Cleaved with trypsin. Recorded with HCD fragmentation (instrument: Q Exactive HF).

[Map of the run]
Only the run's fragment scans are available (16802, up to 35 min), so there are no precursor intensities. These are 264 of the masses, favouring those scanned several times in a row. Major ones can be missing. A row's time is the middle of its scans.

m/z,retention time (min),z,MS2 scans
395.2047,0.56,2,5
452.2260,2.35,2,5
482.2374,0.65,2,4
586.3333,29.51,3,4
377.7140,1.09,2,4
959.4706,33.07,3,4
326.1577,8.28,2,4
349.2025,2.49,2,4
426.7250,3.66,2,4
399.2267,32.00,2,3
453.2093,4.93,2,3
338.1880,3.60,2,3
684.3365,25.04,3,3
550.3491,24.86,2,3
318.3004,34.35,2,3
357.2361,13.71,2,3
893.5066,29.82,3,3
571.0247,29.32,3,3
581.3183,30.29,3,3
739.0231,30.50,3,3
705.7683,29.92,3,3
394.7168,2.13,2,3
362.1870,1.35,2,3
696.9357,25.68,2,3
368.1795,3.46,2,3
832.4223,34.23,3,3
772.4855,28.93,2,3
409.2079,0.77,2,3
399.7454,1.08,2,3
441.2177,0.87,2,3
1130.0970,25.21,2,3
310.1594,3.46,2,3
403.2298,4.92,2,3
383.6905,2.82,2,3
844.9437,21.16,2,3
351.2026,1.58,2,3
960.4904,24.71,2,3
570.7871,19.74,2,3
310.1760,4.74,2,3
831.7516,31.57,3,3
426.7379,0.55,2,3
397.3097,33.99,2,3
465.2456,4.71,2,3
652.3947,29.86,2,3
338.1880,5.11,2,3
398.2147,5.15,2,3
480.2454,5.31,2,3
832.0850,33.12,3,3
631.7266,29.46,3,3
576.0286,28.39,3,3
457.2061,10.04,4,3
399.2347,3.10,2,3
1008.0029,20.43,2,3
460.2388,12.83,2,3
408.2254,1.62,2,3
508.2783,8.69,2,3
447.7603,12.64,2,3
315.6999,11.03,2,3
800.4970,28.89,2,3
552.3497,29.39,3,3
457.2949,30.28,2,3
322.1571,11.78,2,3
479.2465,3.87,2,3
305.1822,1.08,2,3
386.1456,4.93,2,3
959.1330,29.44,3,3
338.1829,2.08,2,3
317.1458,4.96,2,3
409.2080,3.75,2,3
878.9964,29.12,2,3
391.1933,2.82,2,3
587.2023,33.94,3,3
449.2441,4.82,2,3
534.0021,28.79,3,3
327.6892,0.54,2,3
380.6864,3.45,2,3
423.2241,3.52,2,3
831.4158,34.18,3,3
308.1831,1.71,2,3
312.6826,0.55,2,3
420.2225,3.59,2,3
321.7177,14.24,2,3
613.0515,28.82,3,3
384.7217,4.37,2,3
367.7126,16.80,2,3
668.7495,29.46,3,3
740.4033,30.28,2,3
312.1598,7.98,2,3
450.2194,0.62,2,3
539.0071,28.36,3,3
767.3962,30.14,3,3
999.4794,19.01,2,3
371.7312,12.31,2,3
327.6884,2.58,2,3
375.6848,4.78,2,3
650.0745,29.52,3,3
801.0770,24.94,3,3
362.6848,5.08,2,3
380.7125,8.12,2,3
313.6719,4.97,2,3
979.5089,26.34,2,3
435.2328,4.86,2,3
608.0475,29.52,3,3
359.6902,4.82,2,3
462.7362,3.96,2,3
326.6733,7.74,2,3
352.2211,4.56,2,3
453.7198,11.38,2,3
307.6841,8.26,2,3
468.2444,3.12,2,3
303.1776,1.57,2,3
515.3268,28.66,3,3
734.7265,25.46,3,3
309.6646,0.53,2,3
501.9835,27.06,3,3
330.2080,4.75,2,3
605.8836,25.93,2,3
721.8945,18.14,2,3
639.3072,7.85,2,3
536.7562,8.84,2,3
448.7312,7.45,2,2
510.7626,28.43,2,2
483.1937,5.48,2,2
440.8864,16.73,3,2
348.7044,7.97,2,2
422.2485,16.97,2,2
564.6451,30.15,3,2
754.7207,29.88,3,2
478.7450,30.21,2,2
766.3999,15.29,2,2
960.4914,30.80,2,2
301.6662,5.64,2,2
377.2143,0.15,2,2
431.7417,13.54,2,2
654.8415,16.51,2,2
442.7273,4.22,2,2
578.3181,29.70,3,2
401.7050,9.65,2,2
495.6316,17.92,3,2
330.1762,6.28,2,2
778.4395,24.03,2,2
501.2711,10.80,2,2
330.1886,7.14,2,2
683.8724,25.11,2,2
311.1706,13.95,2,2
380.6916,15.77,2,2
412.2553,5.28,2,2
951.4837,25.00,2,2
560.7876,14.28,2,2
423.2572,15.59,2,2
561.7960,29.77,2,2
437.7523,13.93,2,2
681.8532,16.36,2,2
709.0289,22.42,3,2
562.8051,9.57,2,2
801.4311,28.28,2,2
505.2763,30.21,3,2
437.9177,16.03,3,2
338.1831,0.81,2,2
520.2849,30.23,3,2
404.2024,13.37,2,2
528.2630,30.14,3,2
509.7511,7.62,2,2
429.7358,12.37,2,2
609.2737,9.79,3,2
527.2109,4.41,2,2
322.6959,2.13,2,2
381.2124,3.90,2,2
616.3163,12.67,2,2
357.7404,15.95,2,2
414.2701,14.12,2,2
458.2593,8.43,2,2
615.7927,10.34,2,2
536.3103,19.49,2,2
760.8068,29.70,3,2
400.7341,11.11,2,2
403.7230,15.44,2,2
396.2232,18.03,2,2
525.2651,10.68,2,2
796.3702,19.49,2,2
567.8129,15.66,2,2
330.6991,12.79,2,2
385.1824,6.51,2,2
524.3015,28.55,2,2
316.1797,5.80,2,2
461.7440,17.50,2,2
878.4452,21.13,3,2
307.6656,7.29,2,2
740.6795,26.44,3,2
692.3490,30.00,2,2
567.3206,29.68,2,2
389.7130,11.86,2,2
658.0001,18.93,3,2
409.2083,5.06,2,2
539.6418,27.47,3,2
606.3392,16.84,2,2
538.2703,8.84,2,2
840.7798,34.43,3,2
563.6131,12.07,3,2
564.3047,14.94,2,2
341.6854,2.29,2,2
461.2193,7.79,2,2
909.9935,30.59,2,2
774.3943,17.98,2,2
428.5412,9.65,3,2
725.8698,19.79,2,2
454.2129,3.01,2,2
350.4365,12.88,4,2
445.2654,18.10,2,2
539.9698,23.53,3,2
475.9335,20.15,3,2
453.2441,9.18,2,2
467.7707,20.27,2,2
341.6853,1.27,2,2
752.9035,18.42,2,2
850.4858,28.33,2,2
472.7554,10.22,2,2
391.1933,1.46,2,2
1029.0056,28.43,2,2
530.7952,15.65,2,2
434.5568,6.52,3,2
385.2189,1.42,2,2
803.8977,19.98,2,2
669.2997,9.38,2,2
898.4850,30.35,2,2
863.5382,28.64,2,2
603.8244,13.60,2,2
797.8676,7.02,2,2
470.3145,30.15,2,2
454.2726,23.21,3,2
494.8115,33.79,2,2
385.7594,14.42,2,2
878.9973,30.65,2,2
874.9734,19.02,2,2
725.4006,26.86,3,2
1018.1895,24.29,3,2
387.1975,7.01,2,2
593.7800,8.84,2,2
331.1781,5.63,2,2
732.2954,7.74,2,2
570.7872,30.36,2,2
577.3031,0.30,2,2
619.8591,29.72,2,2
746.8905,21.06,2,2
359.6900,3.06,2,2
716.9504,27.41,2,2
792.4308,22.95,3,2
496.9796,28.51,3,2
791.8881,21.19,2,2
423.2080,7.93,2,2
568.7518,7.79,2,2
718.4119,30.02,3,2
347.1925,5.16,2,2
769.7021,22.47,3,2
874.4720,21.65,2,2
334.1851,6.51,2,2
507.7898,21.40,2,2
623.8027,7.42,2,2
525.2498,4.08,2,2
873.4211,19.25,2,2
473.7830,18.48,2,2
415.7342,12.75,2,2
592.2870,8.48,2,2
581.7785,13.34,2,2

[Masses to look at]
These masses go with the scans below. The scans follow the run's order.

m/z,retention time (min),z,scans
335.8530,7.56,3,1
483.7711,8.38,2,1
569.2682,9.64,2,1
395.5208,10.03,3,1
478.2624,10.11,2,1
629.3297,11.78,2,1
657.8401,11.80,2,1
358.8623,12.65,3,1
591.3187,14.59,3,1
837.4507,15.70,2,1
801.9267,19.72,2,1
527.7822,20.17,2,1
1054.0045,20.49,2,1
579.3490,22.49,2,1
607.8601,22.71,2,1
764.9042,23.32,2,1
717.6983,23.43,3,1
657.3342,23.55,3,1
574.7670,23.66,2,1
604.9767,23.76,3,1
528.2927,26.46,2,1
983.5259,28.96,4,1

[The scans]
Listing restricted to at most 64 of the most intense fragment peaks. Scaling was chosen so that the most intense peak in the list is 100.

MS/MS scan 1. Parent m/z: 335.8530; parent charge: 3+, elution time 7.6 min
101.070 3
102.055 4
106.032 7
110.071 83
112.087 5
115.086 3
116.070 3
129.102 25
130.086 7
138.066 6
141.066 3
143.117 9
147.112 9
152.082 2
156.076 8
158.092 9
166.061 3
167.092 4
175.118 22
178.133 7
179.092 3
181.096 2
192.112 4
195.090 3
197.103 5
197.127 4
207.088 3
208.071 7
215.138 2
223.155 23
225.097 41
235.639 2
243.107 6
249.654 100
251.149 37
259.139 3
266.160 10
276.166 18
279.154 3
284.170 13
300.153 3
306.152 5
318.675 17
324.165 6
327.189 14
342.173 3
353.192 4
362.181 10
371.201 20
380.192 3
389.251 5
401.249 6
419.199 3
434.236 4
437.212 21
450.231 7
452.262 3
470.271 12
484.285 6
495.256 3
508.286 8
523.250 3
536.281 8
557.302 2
Sequence: HLEGVVSHK
Assignment confidence: 99%
Marked peaks:
* 147.112 = y1
* 284.170 = y2
* 371.201 = y3
* 470.271 = y4
* 235.639 = y4 2+
* 251.149 = b2
* 380.192 = b3
* 437.212 = b4
* 536.281 = b5
* 129.102 = y1-H2O
* 130.086 = y1-NH3
* 266.160 = y2-H2O
* 353.192 = y3-H2O
* 452.262 = y4-H2O
* 276.166 = y5-H2O 2+
* 362.181 = b3-H2O
* 419.199 = b4-H2O
* 223.155 = a2
* 508.286 = a5
* 197.103 = int(SH-CO)
* 207.088 = int(SH-H2O)
* 225.097 = int(SH)
* 300.153 = int(LEG)
* 306.152 = int(VSH-H2O)
* 324.165 = int(VSH)
* 102.055 = imm(E)
* 110.071 = imm(H)

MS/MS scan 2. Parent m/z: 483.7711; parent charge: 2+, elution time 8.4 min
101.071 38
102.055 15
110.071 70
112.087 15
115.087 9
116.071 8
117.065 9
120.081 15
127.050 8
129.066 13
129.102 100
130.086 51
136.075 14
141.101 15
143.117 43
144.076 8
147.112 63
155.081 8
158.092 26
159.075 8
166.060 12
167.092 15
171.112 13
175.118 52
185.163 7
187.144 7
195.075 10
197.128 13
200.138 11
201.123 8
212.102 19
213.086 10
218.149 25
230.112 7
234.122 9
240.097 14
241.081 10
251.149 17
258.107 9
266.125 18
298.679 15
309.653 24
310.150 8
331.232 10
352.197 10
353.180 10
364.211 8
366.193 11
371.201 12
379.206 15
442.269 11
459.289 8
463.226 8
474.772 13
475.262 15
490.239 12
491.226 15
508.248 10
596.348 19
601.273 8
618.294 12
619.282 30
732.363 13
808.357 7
Sequence: QEIHQLAK
Assignment confidence: 99%
Marked peaks:
* 147.112 = y1
* 218.149 = y2
* 331.232 = y3
* 459.289 = y4
* 596.348 = y5
* 298.679 = y5 2+
* 258.107 = b2
* 508.248 = b4
* 129.102 = y1-H2O
* 130.086 = y1-NH3
* 200.138 = y2-H2O
* 201.123 = y2-NH3
* 240.097 = b2-H2O
* 241.081 = b2-NH3
* 353.180 = b3-H2O
* 490.239 = b4-H2O
* 491.226 = b4-NH3
* 618.294 = b5-H2O
* 619.282 = b5-NH3
* 309.653 = b5-H2O 2+
* 732.363 = b6-NH3
* 366.193 = b6-H2O 2+
* 101.071 = a1
* 230.112 = a2
* 251.149 = int(IH)
* 266.125 = int(HQ)
* 379.206 = int(IHQ)
* 102.055 = imm(E)
* 110.071 = imm(H)

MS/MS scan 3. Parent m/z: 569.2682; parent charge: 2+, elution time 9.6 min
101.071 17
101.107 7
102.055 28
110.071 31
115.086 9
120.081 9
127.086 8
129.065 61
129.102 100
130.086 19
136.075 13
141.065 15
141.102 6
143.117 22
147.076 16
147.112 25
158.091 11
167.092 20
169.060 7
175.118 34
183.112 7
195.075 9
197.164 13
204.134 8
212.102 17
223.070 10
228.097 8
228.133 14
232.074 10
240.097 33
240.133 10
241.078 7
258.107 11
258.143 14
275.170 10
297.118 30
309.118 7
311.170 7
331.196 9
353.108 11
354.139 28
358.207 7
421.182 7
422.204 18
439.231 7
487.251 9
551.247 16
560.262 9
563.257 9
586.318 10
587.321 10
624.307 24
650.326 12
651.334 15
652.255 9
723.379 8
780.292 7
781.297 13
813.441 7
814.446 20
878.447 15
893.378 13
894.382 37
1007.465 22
Sequence: QGNDVGTQYR
Assignment confidence: 65%
Marked peaks:
* 175.118 = y1
* 624.307 = y5
* 723.379 = y6
* 169.060 = b2-NH3
* 101.071 = a1
* 158.091 = a2
* 560.262 = p-H2O 2+
* 136.075 = imm(Y)

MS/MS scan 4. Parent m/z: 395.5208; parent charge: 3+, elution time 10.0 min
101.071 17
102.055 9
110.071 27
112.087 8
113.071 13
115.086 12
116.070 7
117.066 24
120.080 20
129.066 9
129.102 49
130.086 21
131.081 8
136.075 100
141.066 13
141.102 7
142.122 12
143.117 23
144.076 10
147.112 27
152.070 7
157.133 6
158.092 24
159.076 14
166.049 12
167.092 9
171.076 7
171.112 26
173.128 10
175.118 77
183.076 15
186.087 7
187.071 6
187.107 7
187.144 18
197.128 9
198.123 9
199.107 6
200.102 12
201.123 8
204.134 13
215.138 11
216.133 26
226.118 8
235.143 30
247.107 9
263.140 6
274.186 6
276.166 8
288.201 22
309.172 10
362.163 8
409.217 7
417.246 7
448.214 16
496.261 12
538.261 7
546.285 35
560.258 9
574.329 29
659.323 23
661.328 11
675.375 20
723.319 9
Sequence: AQYVYTM[Oxidation]HR
Assignment confidence: 95%
Marked peaks:
* 175.118 = y1
* 560.258 = y4
* 723.319 = y5
* 362.163 = y5 2+
* 200.102 = b2
* 158.092 = y1-NH3
* 496.261 = y4-CH4SO
* 659.323 = y5-CH4SO
* 183.076 = b2-NH3
* 101.071 = imm(Q)
* 110.071 = imm(H)
* 112.087 = imm(R-NH3)
* 136.075 = imm(Y)

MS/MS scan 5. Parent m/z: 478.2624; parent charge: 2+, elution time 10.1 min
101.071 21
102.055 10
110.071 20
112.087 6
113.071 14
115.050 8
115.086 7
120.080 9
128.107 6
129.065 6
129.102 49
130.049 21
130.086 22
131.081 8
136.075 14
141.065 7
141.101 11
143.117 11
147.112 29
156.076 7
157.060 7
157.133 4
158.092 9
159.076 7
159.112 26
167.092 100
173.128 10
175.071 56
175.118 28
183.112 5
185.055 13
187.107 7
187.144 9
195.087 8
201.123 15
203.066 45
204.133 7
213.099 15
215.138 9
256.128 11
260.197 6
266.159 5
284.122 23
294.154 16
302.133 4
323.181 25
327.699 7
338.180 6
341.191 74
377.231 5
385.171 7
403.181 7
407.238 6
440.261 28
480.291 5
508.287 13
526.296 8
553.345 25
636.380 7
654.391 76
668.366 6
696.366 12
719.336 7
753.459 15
Sequence: DSVTLVH[Carbamidomethyl]K
Assignment confidence: 75%
Marked peaks:
* 147.112 = y1
* 341.191 = y2
* 440.261 = y3
* 553.345 = y4
* 654.391 = y5
* 327.699 = y5 2+
* 753.459 = y6
* 377.231 = y6 2+
* 203.066 = b2
* 302.133 = b3
* 403.181 = b4
* 129.102 = y1-H2O
* 130.086 = y1-NH3
* 323.181 = y2-H2O
* 636.380 = y5-H2O
* 185.055 = b2-H2O
* 284.122 = b3-H2O
* 385.171 = b4-H2O
* 175.071 = a2
* 159.112 = int(SV-CO)
* 173.128 = int(VT-CO)
* 183.112 = int(VT-H2O)
* 187.107 = int(SV)
* 187.144 = int(TL-CO)
* 201.123 = int(VT)
* 215.138 = int(TL)
* 266.159 = int(VH[Carbamidomethyl]-CO)
* 294.154 = int(VH[Carbamidomethyl])
* 407.238 = int(LVH[Carbamidomethyl])
* 508.287 = int(TLVH[Carbamidomethyl])
* 110.071 = imm(H)

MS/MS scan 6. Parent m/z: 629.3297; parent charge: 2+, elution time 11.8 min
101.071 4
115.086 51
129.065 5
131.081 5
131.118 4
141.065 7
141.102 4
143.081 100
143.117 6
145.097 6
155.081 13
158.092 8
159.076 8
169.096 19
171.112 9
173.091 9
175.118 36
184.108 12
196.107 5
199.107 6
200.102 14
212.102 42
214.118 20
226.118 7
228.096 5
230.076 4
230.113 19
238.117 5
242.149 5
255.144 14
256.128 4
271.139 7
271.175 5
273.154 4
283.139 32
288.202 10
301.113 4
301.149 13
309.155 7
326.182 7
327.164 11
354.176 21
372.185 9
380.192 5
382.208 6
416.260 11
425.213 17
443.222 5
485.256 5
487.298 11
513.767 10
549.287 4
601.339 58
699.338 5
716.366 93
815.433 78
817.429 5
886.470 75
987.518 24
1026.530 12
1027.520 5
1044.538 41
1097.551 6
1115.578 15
Sequence: AAAGTAVDNAQLR
Assignment confidence: 99%
Marked peaks:
* 175.118 = y1
* 288.202 = y2
* 416.260 = y3
* 487.298 = y4
* 601.339 = y5
* 716.366 = y6
* 815.433 = y7
* 886.470 = y8
* 987.518 = y9
* 1044.538 = y10
* 1115.578 = y11
* 143.081 = b2
* 214.118 = b3
* 271.139 = b4
* 372.185 = b5
* 443.222 = b6
* 158.092 = y1-NH3
* 271.175 = y2-NH3
* 699.338 = y6-NH3
* 485.256 = y9-H2O 2+
* 1026.530 = y10-H2O
* 1027.520 = y10-NH3
* 513.767 = y10-H2O 2+
* 549.287 = y11-H2O 2+
* 196.107 = b3-H2O
* 354.176 = b5-H2O
* 425.213 = b6-H2O
* 115.086 = a2
* 129.065 = int(AG)
* 131.081 = int(GT-CO)
* 141.065 = int(GT-H2O)
* 143.117 = int(AV-CO)
* 145.097 = int(TA-CO)
* 155.081 = int(TA-H2O)
* 159.076 = int(GT)
* 171.112 = int(AV)
* 173.091 = int(TA)
* 200.102 = int(AQ)
* 212.102 = int(AGT-H2O)
* 230.076 = int(DN)
* 230.113 = int(AGT)
* 242.149 = int(QL)
* 301.113 = int(DNA)
* 301.149 = int(AAGT)
* 101.071 = imm(Q)

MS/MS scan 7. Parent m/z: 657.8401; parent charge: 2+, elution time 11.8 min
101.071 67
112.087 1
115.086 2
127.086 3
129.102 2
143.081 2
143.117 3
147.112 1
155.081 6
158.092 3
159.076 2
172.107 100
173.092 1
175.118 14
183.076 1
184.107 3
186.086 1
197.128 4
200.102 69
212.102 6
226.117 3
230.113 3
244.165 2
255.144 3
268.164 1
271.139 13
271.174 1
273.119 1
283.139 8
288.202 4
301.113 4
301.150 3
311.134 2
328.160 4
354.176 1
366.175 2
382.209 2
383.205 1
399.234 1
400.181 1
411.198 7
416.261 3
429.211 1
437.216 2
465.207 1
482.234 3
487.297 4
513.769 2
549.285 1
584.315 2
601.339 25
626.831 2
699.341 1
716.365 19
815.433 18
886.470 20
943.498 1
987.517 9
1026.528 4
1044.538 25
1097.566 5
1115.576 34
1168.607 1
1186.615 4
Relative to scan 6, the neutral mass is about 57.02 Da heavier. The peaks in common include scan 6's y4, y5, y6, y7, y8, y9, y10 and y11. Shifted by that mass: scan 6's b2 to 200.102, b3 to 271.139, b4 to 328.160, b5 to 429.211.
Sequence: [Carbamidomethyl]-AAAGTAVDNAQLR
Assignment confidence: 85%
Marked peaks:
* 175.118 = y1
* 288.202 = y2
* 416.261 = y3
* 487.297 = y4
* 601.339 = y5
* 716.365 = y6
* 815.433 = y7
* 886.470 = y8
* 987.517 = y9
* 1044.538 = y10
* 1115.576 = y11
* 1186.615 = y12
* 200.102 = b2
* 271.139 = b3
* 328.160 = b4
* 429.211 = b5
* 158.092 = y1-NH3
* 271.174 = y2-NH3
* 399.234 = y3-NH3
* 584.315 = y5-NH3
* 699.341 = y6-NH3
* 1026.528 = y10-H2O
* 513.769 = y10-H2O 2+
* 1097.566 = y11-H2O
* 549.285 = y11-H2O 2+
* 1168.607 = y12-H2O
* 411.198 = b5-H2O
* 482.234 = b6-H2O
* 101.071 = a1
* 172.107 = a2
* 115.086 = int(AA-CO)
* 143.081 = int(AA)
* 155.081 = int(TA-H2O)
* 159.076 = int(GT)
* 173.092 = int(TA)
* 186.086 = int(NA)
* 212.102 = int(AGT-H2O)
* 230.113 = int(AGT)
* 301.113 = int(DNA)
* 301.150 = int(AAGT)
* 400.181 = int(AVDN)
* 112.087 = imm(R-NH3)

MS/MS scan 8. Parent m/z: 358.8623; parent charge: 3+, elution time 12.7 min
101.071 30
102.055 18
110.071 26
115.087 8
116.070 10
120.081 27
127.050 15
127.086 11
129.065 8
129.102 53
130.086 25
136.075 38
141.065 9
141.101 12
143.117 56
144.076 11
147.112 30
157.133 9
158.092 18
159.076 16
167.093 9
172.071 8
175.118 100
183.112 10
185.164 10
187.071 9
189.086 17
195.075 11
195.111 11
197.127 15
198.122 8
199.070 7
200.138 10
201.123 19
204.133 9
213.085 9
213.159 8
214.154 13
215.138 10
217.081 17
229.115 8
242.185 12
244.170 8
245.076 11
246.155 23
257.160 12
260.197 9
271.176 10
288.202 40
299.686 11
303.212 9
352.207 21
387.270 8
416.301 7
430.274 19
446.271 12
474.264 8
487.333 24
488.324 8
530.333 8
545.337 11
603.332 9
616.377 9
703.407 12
Sequence: EELSEALKR
Assignment confidence: 99%
Marked peaks:
* 175.118 = y1
* 303.212 = y2
* 416.301 = y3
* 487.333 = y4
* 244.170 = y4 2+
* 616.377 = y5
* 703.407 = y6
* 352.207 = y6 2+
* 158.092 = y1-NH3
* 200.138 = y3-NH3 2+
* 299.686 = y5-H2O 2+
* 102.055 = a1

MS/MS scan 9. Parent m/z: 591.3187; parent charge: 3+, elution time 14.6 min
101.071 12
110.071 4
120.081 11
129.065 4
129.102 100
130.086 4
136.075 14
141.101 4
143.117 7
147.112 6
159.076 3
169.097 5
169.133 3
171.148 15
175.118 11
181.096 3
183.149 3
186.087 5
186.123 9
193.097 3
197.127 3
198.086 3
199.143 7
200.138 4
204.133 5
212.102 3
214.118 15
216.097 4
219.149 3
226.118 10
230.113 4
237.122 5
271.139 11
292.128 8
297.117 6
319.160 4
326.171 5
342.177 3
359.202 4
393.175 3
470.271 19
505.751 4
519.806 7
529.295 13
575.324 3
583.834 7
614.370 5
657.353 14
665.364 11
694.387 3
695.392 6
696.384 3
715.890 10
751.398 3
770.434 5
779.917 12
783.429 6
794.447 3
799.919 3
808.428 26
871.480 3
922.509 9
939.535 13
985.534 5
Sequence: [Carbamidomethyl]-VGGATYQVPVEVRPSR
Assignment confidence: 85%
Marked peaks:
* 175.118 = y1
* 359.202 = y3
* 614.370 = y5
* 939.535 = y8
* 470.271 = y8 2+
* 519.806 = y9 2+
* 583.834 = y10 2+
* 665.364 = y11 2+
* 715.890 = y12 2+
* 779.917 = y14 2+
* 808.428 = y15 2+
* 214.118 = b2
* 271.139 = b3
* 342.177 = b4
* 922.509 = y8-NH3
* 575.324 = y10-NH3 2+
* 799.919 = y15-NH3 2+
* 129.102 = a1
* 186.123 = a2
* 129.065 = int(GA)
* 169.133 = int(VP-CO)
* 186.087 = int(GGA)
* 197.127 = int(VP)
* 212.102 = int(GAT-H2O)
* 230.113 = int(GAT)
* 292.128 = int(YQ)
* 326.171 = int(PVE)
* 393.175 = int(TYQ)
* 101.071 = imm(Q)
* 136.075 = imm(Y)

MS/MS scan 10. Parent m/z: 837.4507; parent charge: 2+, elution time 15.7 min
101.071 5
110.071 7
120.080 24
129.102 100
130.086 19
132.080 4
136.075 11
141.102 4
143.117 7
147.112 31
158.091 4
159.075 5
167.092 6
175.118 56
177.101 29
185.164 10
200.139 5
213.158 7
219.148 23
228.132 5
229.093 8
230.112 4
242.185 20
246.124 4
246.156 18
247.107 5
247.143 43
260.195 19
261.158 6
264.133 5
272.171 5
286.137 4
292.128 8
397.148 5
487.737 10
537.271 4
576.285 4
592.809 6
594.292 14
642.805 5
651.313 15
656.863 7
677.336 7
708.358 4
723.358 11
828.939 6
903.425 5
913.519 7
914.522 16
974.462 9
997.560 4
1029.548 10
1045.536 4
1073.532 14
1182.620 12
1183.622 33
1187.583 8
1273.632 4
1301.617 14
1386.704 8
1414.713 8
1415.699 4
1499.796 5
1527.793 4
Sequence: [Carbamidomethyl]-FSTQRPEAVNNLLK
Assignment confidence: 55%
Marked peaks:
* 147.112 = y1
* 260.195 = y2
* 997.560 = y9
* 292.128 = b2
* 677.336 = b5
* 903.425 = b7
* 974.462 = b8
* 487.737 = b8 2+
* 1073.532 = b9
* 537.271 = b9 2+
* 1187.583 = b10
* 594.292 = b10 2+
* 1301.617 = b11
* 651.313 = b11 2+
* 1414.713 = b12
* 1527.793 = b13
* 129.102 = y1-H2O
* 130.086 = y1-NH3
* 242.185 = y2-H2O
* 642.805 = b11-NH3 2+
* 177.101 = a1
* 264.133 = a2
* 1045.536 = a9
* 1386.704 = a12
* 1499.796 = a13
* 828.939 = p-NH3 2+
* 101.071 = imm(Q)
* 120.080 = imm(F)

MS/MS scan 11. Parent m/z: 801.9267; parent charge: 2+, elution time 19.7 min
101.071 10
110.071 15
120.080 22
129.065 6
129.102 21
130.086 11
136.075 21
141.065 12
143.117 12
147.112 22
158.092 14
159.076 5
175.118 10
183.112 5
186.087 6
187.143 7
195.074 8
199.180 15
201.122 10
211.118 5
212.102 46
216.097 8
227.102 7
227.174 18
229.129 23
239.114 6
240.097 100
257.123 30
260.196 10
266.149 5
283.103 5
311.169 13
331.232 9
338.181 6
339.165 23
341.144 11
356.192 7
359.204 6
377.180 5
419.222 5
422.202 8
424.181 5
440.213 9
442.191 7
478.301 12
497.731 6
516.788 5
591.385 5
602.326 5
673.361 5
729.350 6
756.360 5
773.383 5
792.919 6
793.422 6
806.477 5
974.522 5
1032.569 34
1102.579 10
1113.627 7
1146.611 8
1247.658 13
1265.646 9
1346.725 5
Sequence: [Carbamidomethyl]-QAVTNPENTLFAIK
Assignment confidence: 40%
Marked peaks:
* 147.112 = y1
* 260.196 = y2
* 331.232 = y3
* 478.301 = y4
* 591.385 = y5
* 806.477 = y7
* 1032.569 = y9
* 516.788 = y9 2+
* 1146.611 = y10
* 1247.658 = y11
* 1346.725 = y12
* 186.087 = b1
* 257.123 = b2
* 356.192 = b3
* 129.102 = y1-H2O
* 130.086 = y1-NH3
* 239.114 = b2-H2O
* 240.097 = b2-NH3
* 338.181 = b3-H2O
* 339.165 = b3-NH3
* 440.213 = b4-NH3
* 158.092 = a1
* 229.129 = a2
* 792.919 = p-H2O 2+
* 183.112 = int(VT-H2O)
* 201.122 = int(VT)
* 212.102 = int(NP)
* 216.097 = int(TN)
* 227.102 = int(PE)
* 341.144 = int(NPE)
* 442.191 = int(TNPE)
* 101.071 = imm(Q)
* 120.080 = imm(F)
* 793.422 = p-H2O 2+ 13C

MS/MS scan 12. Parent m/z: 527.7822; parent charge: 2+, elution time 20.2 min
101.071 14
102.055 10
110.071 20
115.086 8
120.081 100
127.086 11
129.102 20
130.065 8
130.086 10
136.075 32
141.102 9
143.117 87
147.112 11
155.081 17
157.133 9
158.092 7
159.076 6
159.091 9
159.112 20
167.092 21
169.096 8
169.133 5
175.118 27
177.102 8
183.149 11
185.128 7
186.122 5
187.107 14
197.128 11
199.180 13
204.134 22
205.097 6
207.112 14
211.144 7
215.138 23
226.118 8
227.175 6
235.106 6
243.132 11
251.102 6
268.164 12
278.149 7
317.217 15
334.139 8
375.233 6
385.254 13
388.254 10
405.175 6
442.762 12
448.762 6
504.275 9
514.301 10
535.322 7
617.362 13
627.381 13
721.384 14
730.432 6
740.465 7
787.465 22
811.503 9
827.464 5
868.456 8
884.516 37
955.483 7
Sequence: no reliable match

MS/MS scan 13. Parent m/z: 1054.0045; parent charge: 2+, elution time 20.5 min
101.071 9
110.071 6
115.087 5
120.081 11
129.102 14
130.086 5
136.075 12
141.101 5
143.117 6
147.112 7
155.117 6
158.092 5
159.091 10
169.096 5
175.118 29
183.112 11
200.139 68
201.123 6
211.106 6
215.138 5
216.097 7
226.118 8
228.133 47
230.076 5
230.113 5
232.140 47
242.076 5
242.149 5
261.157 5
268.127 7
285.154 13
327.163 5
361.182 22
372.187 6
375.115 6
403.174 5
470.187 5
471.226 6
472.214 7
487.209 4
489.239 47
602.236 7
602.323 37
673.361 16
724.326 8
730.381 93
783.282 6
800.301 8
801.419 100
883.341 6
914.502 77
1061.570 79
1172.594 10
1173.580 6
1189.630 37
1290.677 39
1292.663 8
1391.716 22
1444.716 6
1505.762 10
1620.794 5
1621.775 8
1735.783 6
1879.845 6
Sequence: NLGSDDNTTQFLAGAIQEGR
Assignment confidence: 99%
Marked peaks:
* 175.118 = y1
* 232.140 = y2
* 361.182 = y3
* 489.239 = y4
* 602.323 = y5
* 673.361 = y6
* 730.381 = y7
* 801.419 = y8
* 914.502 = y9
* 1061.570 = y10
* 1189.630 = y11
* 1290.677 = y12
* 1391.716 = y13
* 1505.762 = y14
* 1620.794 = y15
* 228.133 = b2
* 285.154 = b3
* 372.187 = b4
* 487.209 = b5
* 602.236 = b6
* 158.092 = y1-NH3
* 471.226 = y4-H2O
* 472.214 = y4-NH3
* 1172.594 = y11-NH3
* 211.106 = b2-NH3
* 268.127 = b3-NH3
* 470.187 = b5-NH3
* 800.301 = b8-NH3
* 200.139 = a2
* 216.097 = int(NT)
* 230.076 = int(DN)
* 230.113 = int(TQ)
* 242.149 = int(IQ)
* 261.157 = int(FL)
* 375.115 = int(GSDD)
* 101.071 = imm(Q)
* 120.081 = imm(F)

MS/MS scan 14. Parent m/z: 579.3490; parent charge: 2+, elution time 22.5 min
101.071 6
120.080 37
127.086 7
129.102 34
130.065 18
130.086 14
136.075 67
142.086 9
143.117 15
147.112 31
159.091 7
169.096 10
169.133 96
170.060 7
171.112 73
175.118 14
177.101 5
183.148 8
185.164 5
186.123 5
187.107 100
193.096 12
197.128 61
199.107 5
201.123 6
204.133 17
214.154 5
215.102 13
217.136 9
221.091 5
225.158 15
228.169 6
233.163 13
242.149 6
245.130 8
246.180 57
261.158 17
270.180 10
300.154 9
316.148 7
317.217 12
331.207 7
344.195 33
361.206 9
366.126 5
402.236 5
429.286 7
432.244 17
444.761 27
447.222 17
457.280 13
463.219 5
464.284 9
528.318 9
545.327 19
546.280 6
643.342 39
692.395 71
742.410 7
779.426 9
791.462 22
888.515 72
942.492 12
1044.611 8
Sequence: IGVPVFLADVK
Assignment confidence: 99%
Marked peaks:
* 147.112 = y1
* 246.180 = y2
* 361.206 = y3
* 432.244 = y4
* 545.327 = y5
* 692.395 = y6
* 791.462 = y7
* 888.515 = y8
* 444.761 = y8 2+
* 1044.611 = y10
* 171.112 = b2
* 270.180 = b3
* 129.102 = y1-H2O
* 130.086 = y1-NH3
* 228.169 = y2-H2O
* 143.117 = a2
* 300.154 = int(LAD)
* 344.195 = int(PVF)
* 447.222 = int(FLAD)
* 457.280 = int(PVFL)
* 528.318 = int(PVFLA)
* 643.342 = int(PVFLAD)
* 120.080 = imm(F)

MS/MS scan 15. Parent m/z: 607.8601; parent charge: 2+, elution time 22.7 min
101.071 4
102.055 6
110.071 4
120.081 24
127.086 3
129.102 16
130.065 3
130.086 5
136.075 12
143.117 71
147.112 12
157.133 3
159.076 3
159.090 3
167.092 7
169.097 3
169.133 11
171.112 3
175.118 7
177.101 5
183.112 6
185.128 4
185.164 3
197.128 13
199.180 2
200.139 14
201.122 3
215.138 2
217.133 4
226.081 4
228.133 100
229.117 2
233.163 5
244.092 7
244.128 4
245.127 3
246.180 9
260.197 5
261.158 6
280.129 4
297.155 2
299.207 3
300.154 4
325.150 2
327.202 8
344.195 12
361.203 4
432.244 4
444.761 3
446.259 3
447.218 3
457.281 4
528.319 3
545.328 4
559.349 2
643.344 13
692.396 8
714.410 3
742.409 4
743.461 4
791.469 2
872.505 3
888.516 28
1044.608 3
Against scan 14, the neutral mass is about 57.02 Da heavier. Recurring here: that scan's y3, y4, y5, y6, y7, y8, y8 2+ and y10. Moved by the same mass: scan 14's b2 to 228.133, b3 to 327.202.
Sequence: [Carbamidomethyl]-IGVPVFLADVK
Assignment confidence: 85%
Marked peaks:
* 147.112 = y1
* 246.180 = y2
* 361.203 = y3
* 432.244 = y4
* 545.328 = y5
* 692.396 = y6
* 791.469 = y7
* 888.516 = y8
* 444.761 = y8 2+
* 1044.608 = y10
* 171.112 = b1
* 228.133 = b2
* 327.202 = b3
* 129.102 = y1-H2O
* 130.086 = y1-NH3
* 143.117 = a1
* 200.139 = a2
* 299.207 = a3
* 157.133 = int(LA-CO)
* 169.133 = int(VP-CO)
* 185.128 = int(LA)
* 197.128 = int(VP)
* 233.163 = int(FL-CO)
* 261.158 = int(FL)
* 300.154 = int(LAD)
* 344.195 = int(PVF)
* 457.281 = int(PVFL)
* 528.319 = int(PVFLA)
* 643.344 = int(PVFLAD)
* 120.081 = imm(F)

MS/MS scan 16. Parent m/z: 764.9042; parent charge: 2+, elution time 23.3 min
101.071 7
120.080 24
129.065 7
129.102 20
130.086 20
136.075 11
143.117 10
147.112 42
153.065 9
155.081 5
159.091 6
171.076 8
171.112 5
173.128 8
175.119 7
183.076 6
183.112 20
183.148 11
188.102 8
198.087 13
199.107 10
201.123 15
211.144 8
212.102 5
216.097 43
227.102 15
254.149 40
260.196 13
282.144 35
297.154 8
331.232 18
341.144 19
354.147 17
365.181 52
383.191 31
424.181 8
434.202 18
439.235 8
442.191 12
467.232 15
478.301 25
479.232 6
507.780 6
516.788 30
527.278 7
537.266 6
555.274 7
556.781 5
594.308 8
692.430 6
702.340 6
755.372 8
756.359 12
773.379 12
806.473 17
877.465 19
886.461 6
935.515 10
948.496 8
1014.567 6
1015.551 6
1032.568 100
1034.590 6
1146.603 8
Sequence: [Gln->pyro-Glu]-QAVTNPENTLFAIK
Assignment confidence: 99%
Marked peaks:
* 147.112 = y1
* 260.196 = y2
* 331.232 = y3
* 478.301 = y4
* 692.430 = y6
* 806.473 = y7
* 935.515 = y8
* 1032.568 = y9
* 516.788 = y9 2+
* 1146.603 = y10
* 183.076 = b2
* 282.144 = b3
* 383.191 = b4
* 129.102 = y1-H2O
* 130.086 = y1-NH3
* 1014.567 = y9-H2O
* 1015.551 = y9-NH3
* 507.780 = y9-H2O 2+
* 365.181 = b4-H2O
* 155.081 = a2
* 254.149 = a3
* 143.117 = int(AV-CO)
* 171.112 = int(AV)
* 173.128 = int(VT-CO)
* 183.112 = int(VT-H2O)
* 188.102 = int(TN-CO)
* 198.087 = int(TN-H2O)
* 199.107 = int(PE-CO)
* 201.123 = int(VT)
* 212.102 = int(NP)
* 216.097 = int(TN)
* 227.102 = int(PE)
* 341.144 = int(NPE)
* 442.191 = int(TNPE)
* 555.274 = int(PENTL)
* 702.340 = int(PENTLF)
* 101.071 = imm(Q)
* 120.080 = imm(F)

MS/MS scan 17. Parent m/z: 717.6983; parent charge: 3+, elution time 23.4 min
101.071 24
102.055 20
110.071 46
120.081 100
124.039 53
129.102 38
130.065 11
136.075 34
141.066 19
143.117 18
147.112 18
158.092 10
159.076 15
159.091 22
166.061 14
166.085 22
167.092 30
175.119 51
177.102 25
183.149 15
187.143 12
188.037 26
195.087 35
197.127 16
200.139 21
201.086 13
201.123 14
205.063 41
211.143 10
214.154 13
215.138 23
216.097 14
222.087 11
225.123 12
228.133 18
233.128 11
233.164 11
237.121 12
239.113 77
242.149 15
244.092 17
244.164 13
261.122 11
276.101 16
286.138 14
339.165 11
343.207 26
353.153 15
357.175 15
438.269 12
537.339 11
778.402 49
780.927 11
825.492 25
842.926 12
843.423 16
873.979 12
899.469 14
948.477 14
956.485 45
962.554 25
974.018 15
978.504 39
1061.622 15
Sequence: GM[Oxidation]AESVEQEIVHGLQALPAR
Assignment confidence: 90%
Marked peaks:
* 175.119 = y1
* 343.207 = y3
* 825.492 = y8
* 962.554 = y9
* 1061.622 = y10
* 780.927 = y14 2+
* 873.979 = y16 2+
* 974.018 = y18 2+
* 205.063 = b2
* 276.101 = b3
* 158.092 = y1-NH3
* 141.066 = b2-CH4SO
* 339.165 = int(VEQ-H2O)
* 357.175 = int(VEQ)
* 101.071 = imm(Q)
* 102.055 = imm(E)
* 110.071 = imm(H)

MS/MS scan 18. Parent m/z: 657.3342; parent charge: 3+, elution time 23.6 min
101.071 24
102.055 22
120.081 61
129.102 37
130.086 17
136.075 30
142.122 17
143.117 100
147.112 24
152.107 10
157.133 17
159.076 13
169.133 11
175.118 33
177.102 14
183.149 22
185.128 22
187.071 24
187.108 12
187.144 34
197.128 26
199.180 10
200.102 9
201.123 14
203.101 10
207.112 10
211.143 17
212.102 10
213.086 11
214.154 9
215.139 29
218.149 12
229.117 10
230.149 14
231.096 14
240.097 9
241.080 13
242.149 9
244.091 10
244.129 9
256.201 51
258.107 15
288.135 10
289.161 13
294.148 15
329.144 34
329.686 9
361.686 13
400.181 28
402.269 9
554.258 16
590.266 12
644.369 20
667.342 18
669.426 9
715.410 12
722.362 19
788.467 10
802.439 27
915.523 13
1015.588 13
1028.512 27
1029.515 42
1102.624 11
Sequence: LTEEQAQELIDH[Carbamidomethyl]LVM[Oxidation]K
Assignment confidence: 25%
Marked peaks:
* 147.112 = y1
* 294.148 = y2
* 215.139 = b2
* 129.102 = y1-H2O
* 130.086 = y1-NH3
* 230.149 = y2-CH4SO
* 197.128 = b2-H2O
* 187.144 = a2
* 101.071 = imm(Q)
* 102.055 = imm(E)

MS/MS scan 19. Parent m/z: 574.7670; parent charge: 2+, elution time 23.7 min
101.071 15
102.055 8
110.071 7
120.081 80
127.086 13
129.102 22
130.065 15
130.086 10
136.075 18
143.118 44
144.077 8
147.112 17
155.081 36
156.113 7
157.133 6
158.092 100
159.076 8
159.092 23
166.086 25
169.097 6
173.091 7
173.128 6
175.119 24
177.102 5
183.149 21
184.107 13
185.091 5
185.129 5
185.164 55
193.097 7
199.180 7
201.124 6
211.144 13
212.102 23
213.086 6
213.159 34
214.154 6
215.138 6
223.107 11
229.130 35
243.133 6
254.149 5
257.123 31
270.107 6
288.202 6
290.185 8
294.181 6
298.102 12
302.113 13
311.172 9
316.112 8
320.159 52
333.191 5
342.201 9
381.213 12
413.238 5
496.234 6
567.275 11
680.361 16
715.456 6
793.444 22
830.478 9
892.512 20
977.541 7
Sequence: VIEADWDPGF
Assignment confidence: 99%
Marked peaks:
* 166.086 = y1
* 223.107 = y2
* 320.159 = y3
* 213.159 = b2
* 342.201 = b3
* 413.238 = b4
* 185.164 = a2
* 270.107 = int(DPG)
* 298.102 = int(EAD-H2O)
* 316.112 = int(EAD)
* 102.055 = imm(E)
* 120.081 = imm(F)
* 159.092 = imm(W)

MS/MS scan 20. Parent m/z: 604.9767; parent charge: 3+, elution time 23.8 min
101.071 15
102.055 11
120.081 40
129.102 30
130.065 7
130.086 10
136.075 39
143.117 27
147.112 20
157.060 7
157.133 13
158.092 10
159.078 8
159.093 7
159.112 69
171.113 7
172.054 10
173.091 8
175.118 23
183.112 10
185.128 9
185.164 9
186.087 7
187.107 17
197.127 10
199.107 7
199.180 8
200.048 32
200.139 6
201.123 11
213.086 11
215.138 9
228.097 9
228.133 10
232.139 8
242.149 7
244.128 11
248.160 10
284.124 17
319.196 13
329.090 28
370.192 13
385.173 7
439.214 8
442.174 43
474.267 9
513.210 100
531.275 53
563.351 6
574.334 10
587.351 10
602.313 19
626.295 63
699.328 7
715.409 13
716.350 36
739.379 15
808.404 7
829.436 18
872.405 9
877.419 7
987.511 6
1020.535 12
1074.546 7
Sequence: no confident match

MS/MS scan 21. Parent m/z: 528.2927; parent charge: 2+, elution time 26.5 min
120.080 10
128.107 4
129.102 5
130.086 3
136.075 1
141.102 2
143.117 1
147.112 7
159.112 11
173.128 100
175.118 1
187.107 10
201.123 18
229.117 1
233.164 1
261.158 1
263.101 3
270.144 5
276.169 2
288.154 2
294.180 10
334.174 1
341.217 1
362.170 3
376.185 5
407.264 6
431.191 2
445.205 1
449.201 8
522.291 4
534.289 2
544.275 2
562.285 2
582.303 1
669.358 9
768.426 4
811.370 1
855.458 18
Sequence: SLSVFDLFK
Assignment confidence: 99%
Marked peaks:
* 147.112 = y1
* 294.180 = y2
* 407.264 = y3
* 522.291 = y4
* 669.358 = y5
* 768.426 = y6
* 855.458 = y7
* 201.123 = b2
* 288.154 = b3
* 534.289 = b5
* 129.102 = y1-H2O
* 130.086 = y1-NH3
* 276.169 = y2-H2O
* 270.144 = b3-H2O
* 173.128 = a2
* 159.112 = int(SV-CO)
* 187.107 = int(SV)
* 229.117 = int(DL)
* 233.164 = int(LF-CO)
* 261.158 = int(LF)
* 263.101 = int(FD)
* 334.174 = int(SVF)
* 362.170 = int(VFD)
* 376.185 = int(FDL)
* 449.201 = int(SVFD)
* 120.080 = imm(F)

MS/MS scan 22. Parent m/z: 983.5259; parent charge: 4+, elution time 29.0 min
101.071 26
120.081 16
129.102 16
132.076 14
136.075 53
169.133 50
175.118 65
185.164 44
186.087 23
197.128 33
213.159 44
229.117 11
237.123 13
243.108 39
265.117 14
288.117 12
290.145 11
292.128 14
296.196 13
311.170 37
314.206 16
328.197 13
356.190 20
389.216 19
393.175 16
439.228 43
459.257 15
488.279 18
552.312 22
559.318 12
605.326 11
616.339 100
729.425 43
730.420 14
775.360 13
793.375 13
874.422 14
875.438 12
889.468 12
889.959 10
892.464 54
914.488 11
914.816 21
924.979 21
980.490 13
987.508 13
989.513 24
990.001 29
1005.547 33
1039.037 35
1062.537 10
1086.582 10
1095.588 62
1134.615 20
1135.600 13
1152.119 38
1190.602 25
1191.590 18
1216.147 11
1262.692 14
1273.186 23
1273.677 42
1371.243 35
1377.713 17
Sequence: LVTYQTDALGQPVNQILVEAATDIDKELYLGAVVDR
Assignment confidence: 90%
Marked peaks:
* 175.118 = y1
* 290.145 = y2
* 389.216 = y3
* 488.279 = y4
* 559.318 = y5
* 616.339 = y6
* 729.425 = y7
* 1134.615 = y10
* 1262.692 = y11
* 1377.713 = y12
* 889.468 = y16 2+
* 924.979 = y17 2+
* 989.513 = y18 2+
* 1039.037 = y19 2+
* 1095.588 = y20 2+
* 1152.119 = y21 2+
* 1216.147 = y22 2+
* 1273.186 = y23 2+
* 1371.243 = y25 2+
* 914.488 = y25 3+
* 213.159 = b2
* 314.206 = b3
* 605.326 = b5
* 1062.537 = b10
* 1190.602 = b11
* 980.490 = y18-H2O 2+
* 1086.582 = y20-H2O 2+
* 296.196 = b3-H2O
* 459.257 = b4-H2O
* 874.422 = b8-H2O
* 987.508 = b9-H2O
* 185.164 = a2
* 169.133 = int(PV-CO)
* 186.087 = int(GQ)
* 197.128 = int(PV)
* 229.117 = int(VE)
* 237.123 = int(TY-CO)
* 243.108 = int(NQ)
* 265.117 = int(TY)
* 288.117 = int(TDA)
* 292.128 = int(YQ)
* 311.170 = int(PVN)
* 356.190 = int(NQI)
* 393.175 = int(TYQ)
* 439.228 = int(QPVN)
* 552.312 = int(PVNQI)
* 101.071 = imm(Q)
* 136.075 = imm(Y)
* 914.816 = y25 3+ 13C
* 1273.677 = y23 2+ 13C

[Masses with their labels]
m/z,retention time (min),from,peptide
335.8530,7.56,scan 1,HLEGVVSHK
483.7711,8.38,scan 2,QEIHQLAK
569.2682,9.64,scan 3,QGNDVGTQYR (uncertain)
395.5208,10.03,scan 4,AQYVYTM[Oxidation]HR
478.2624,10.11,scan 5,DSVTLVH[Carbamidomethyl]K (uncertain)
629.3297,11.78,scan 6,AAAGTAVDNAQLR
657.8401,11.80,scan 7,[Carbamidomethyl]-AAAGTAVDNAQLR
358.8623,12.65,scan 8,EELSEALKR
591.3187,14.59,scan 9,[Carbamidomethyl]-VGGATYQVPVEVRPSR
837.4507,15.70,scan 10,[Carbamidomethyl]-FSTQRPEAVNNLLK (uncertain)
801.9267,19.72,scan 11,[Carbamidomethyl]-QAVTNPENTLFAIK (only a guess)
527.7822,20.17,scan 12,unknown
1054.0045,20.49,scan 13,NLGSDDNTTQFLAGAIQEGR
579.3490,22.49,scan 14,IGVPVFLADVK
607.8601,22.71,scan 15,[Carbamidomethyl]-IGVPVFLADVK
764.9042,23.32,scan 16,[Gln->pyro-Glu]-QAVTNPENTLFAIK
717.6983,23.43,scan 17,GM[Oxidation]AESVEQEIVHGLQALPAR
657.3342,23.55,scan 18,LTEEQAQELIDH[Carbamidomethyl]LVM[Oxidation]K (only a guess)
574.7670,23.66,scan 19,VIEADWDPGF
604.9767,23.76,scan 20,unknown
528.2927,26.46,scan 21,SLSVFDLFK
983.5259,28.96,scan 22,LVTYQTDALGQPVNQILVEAATDIDKELYLGAVVDR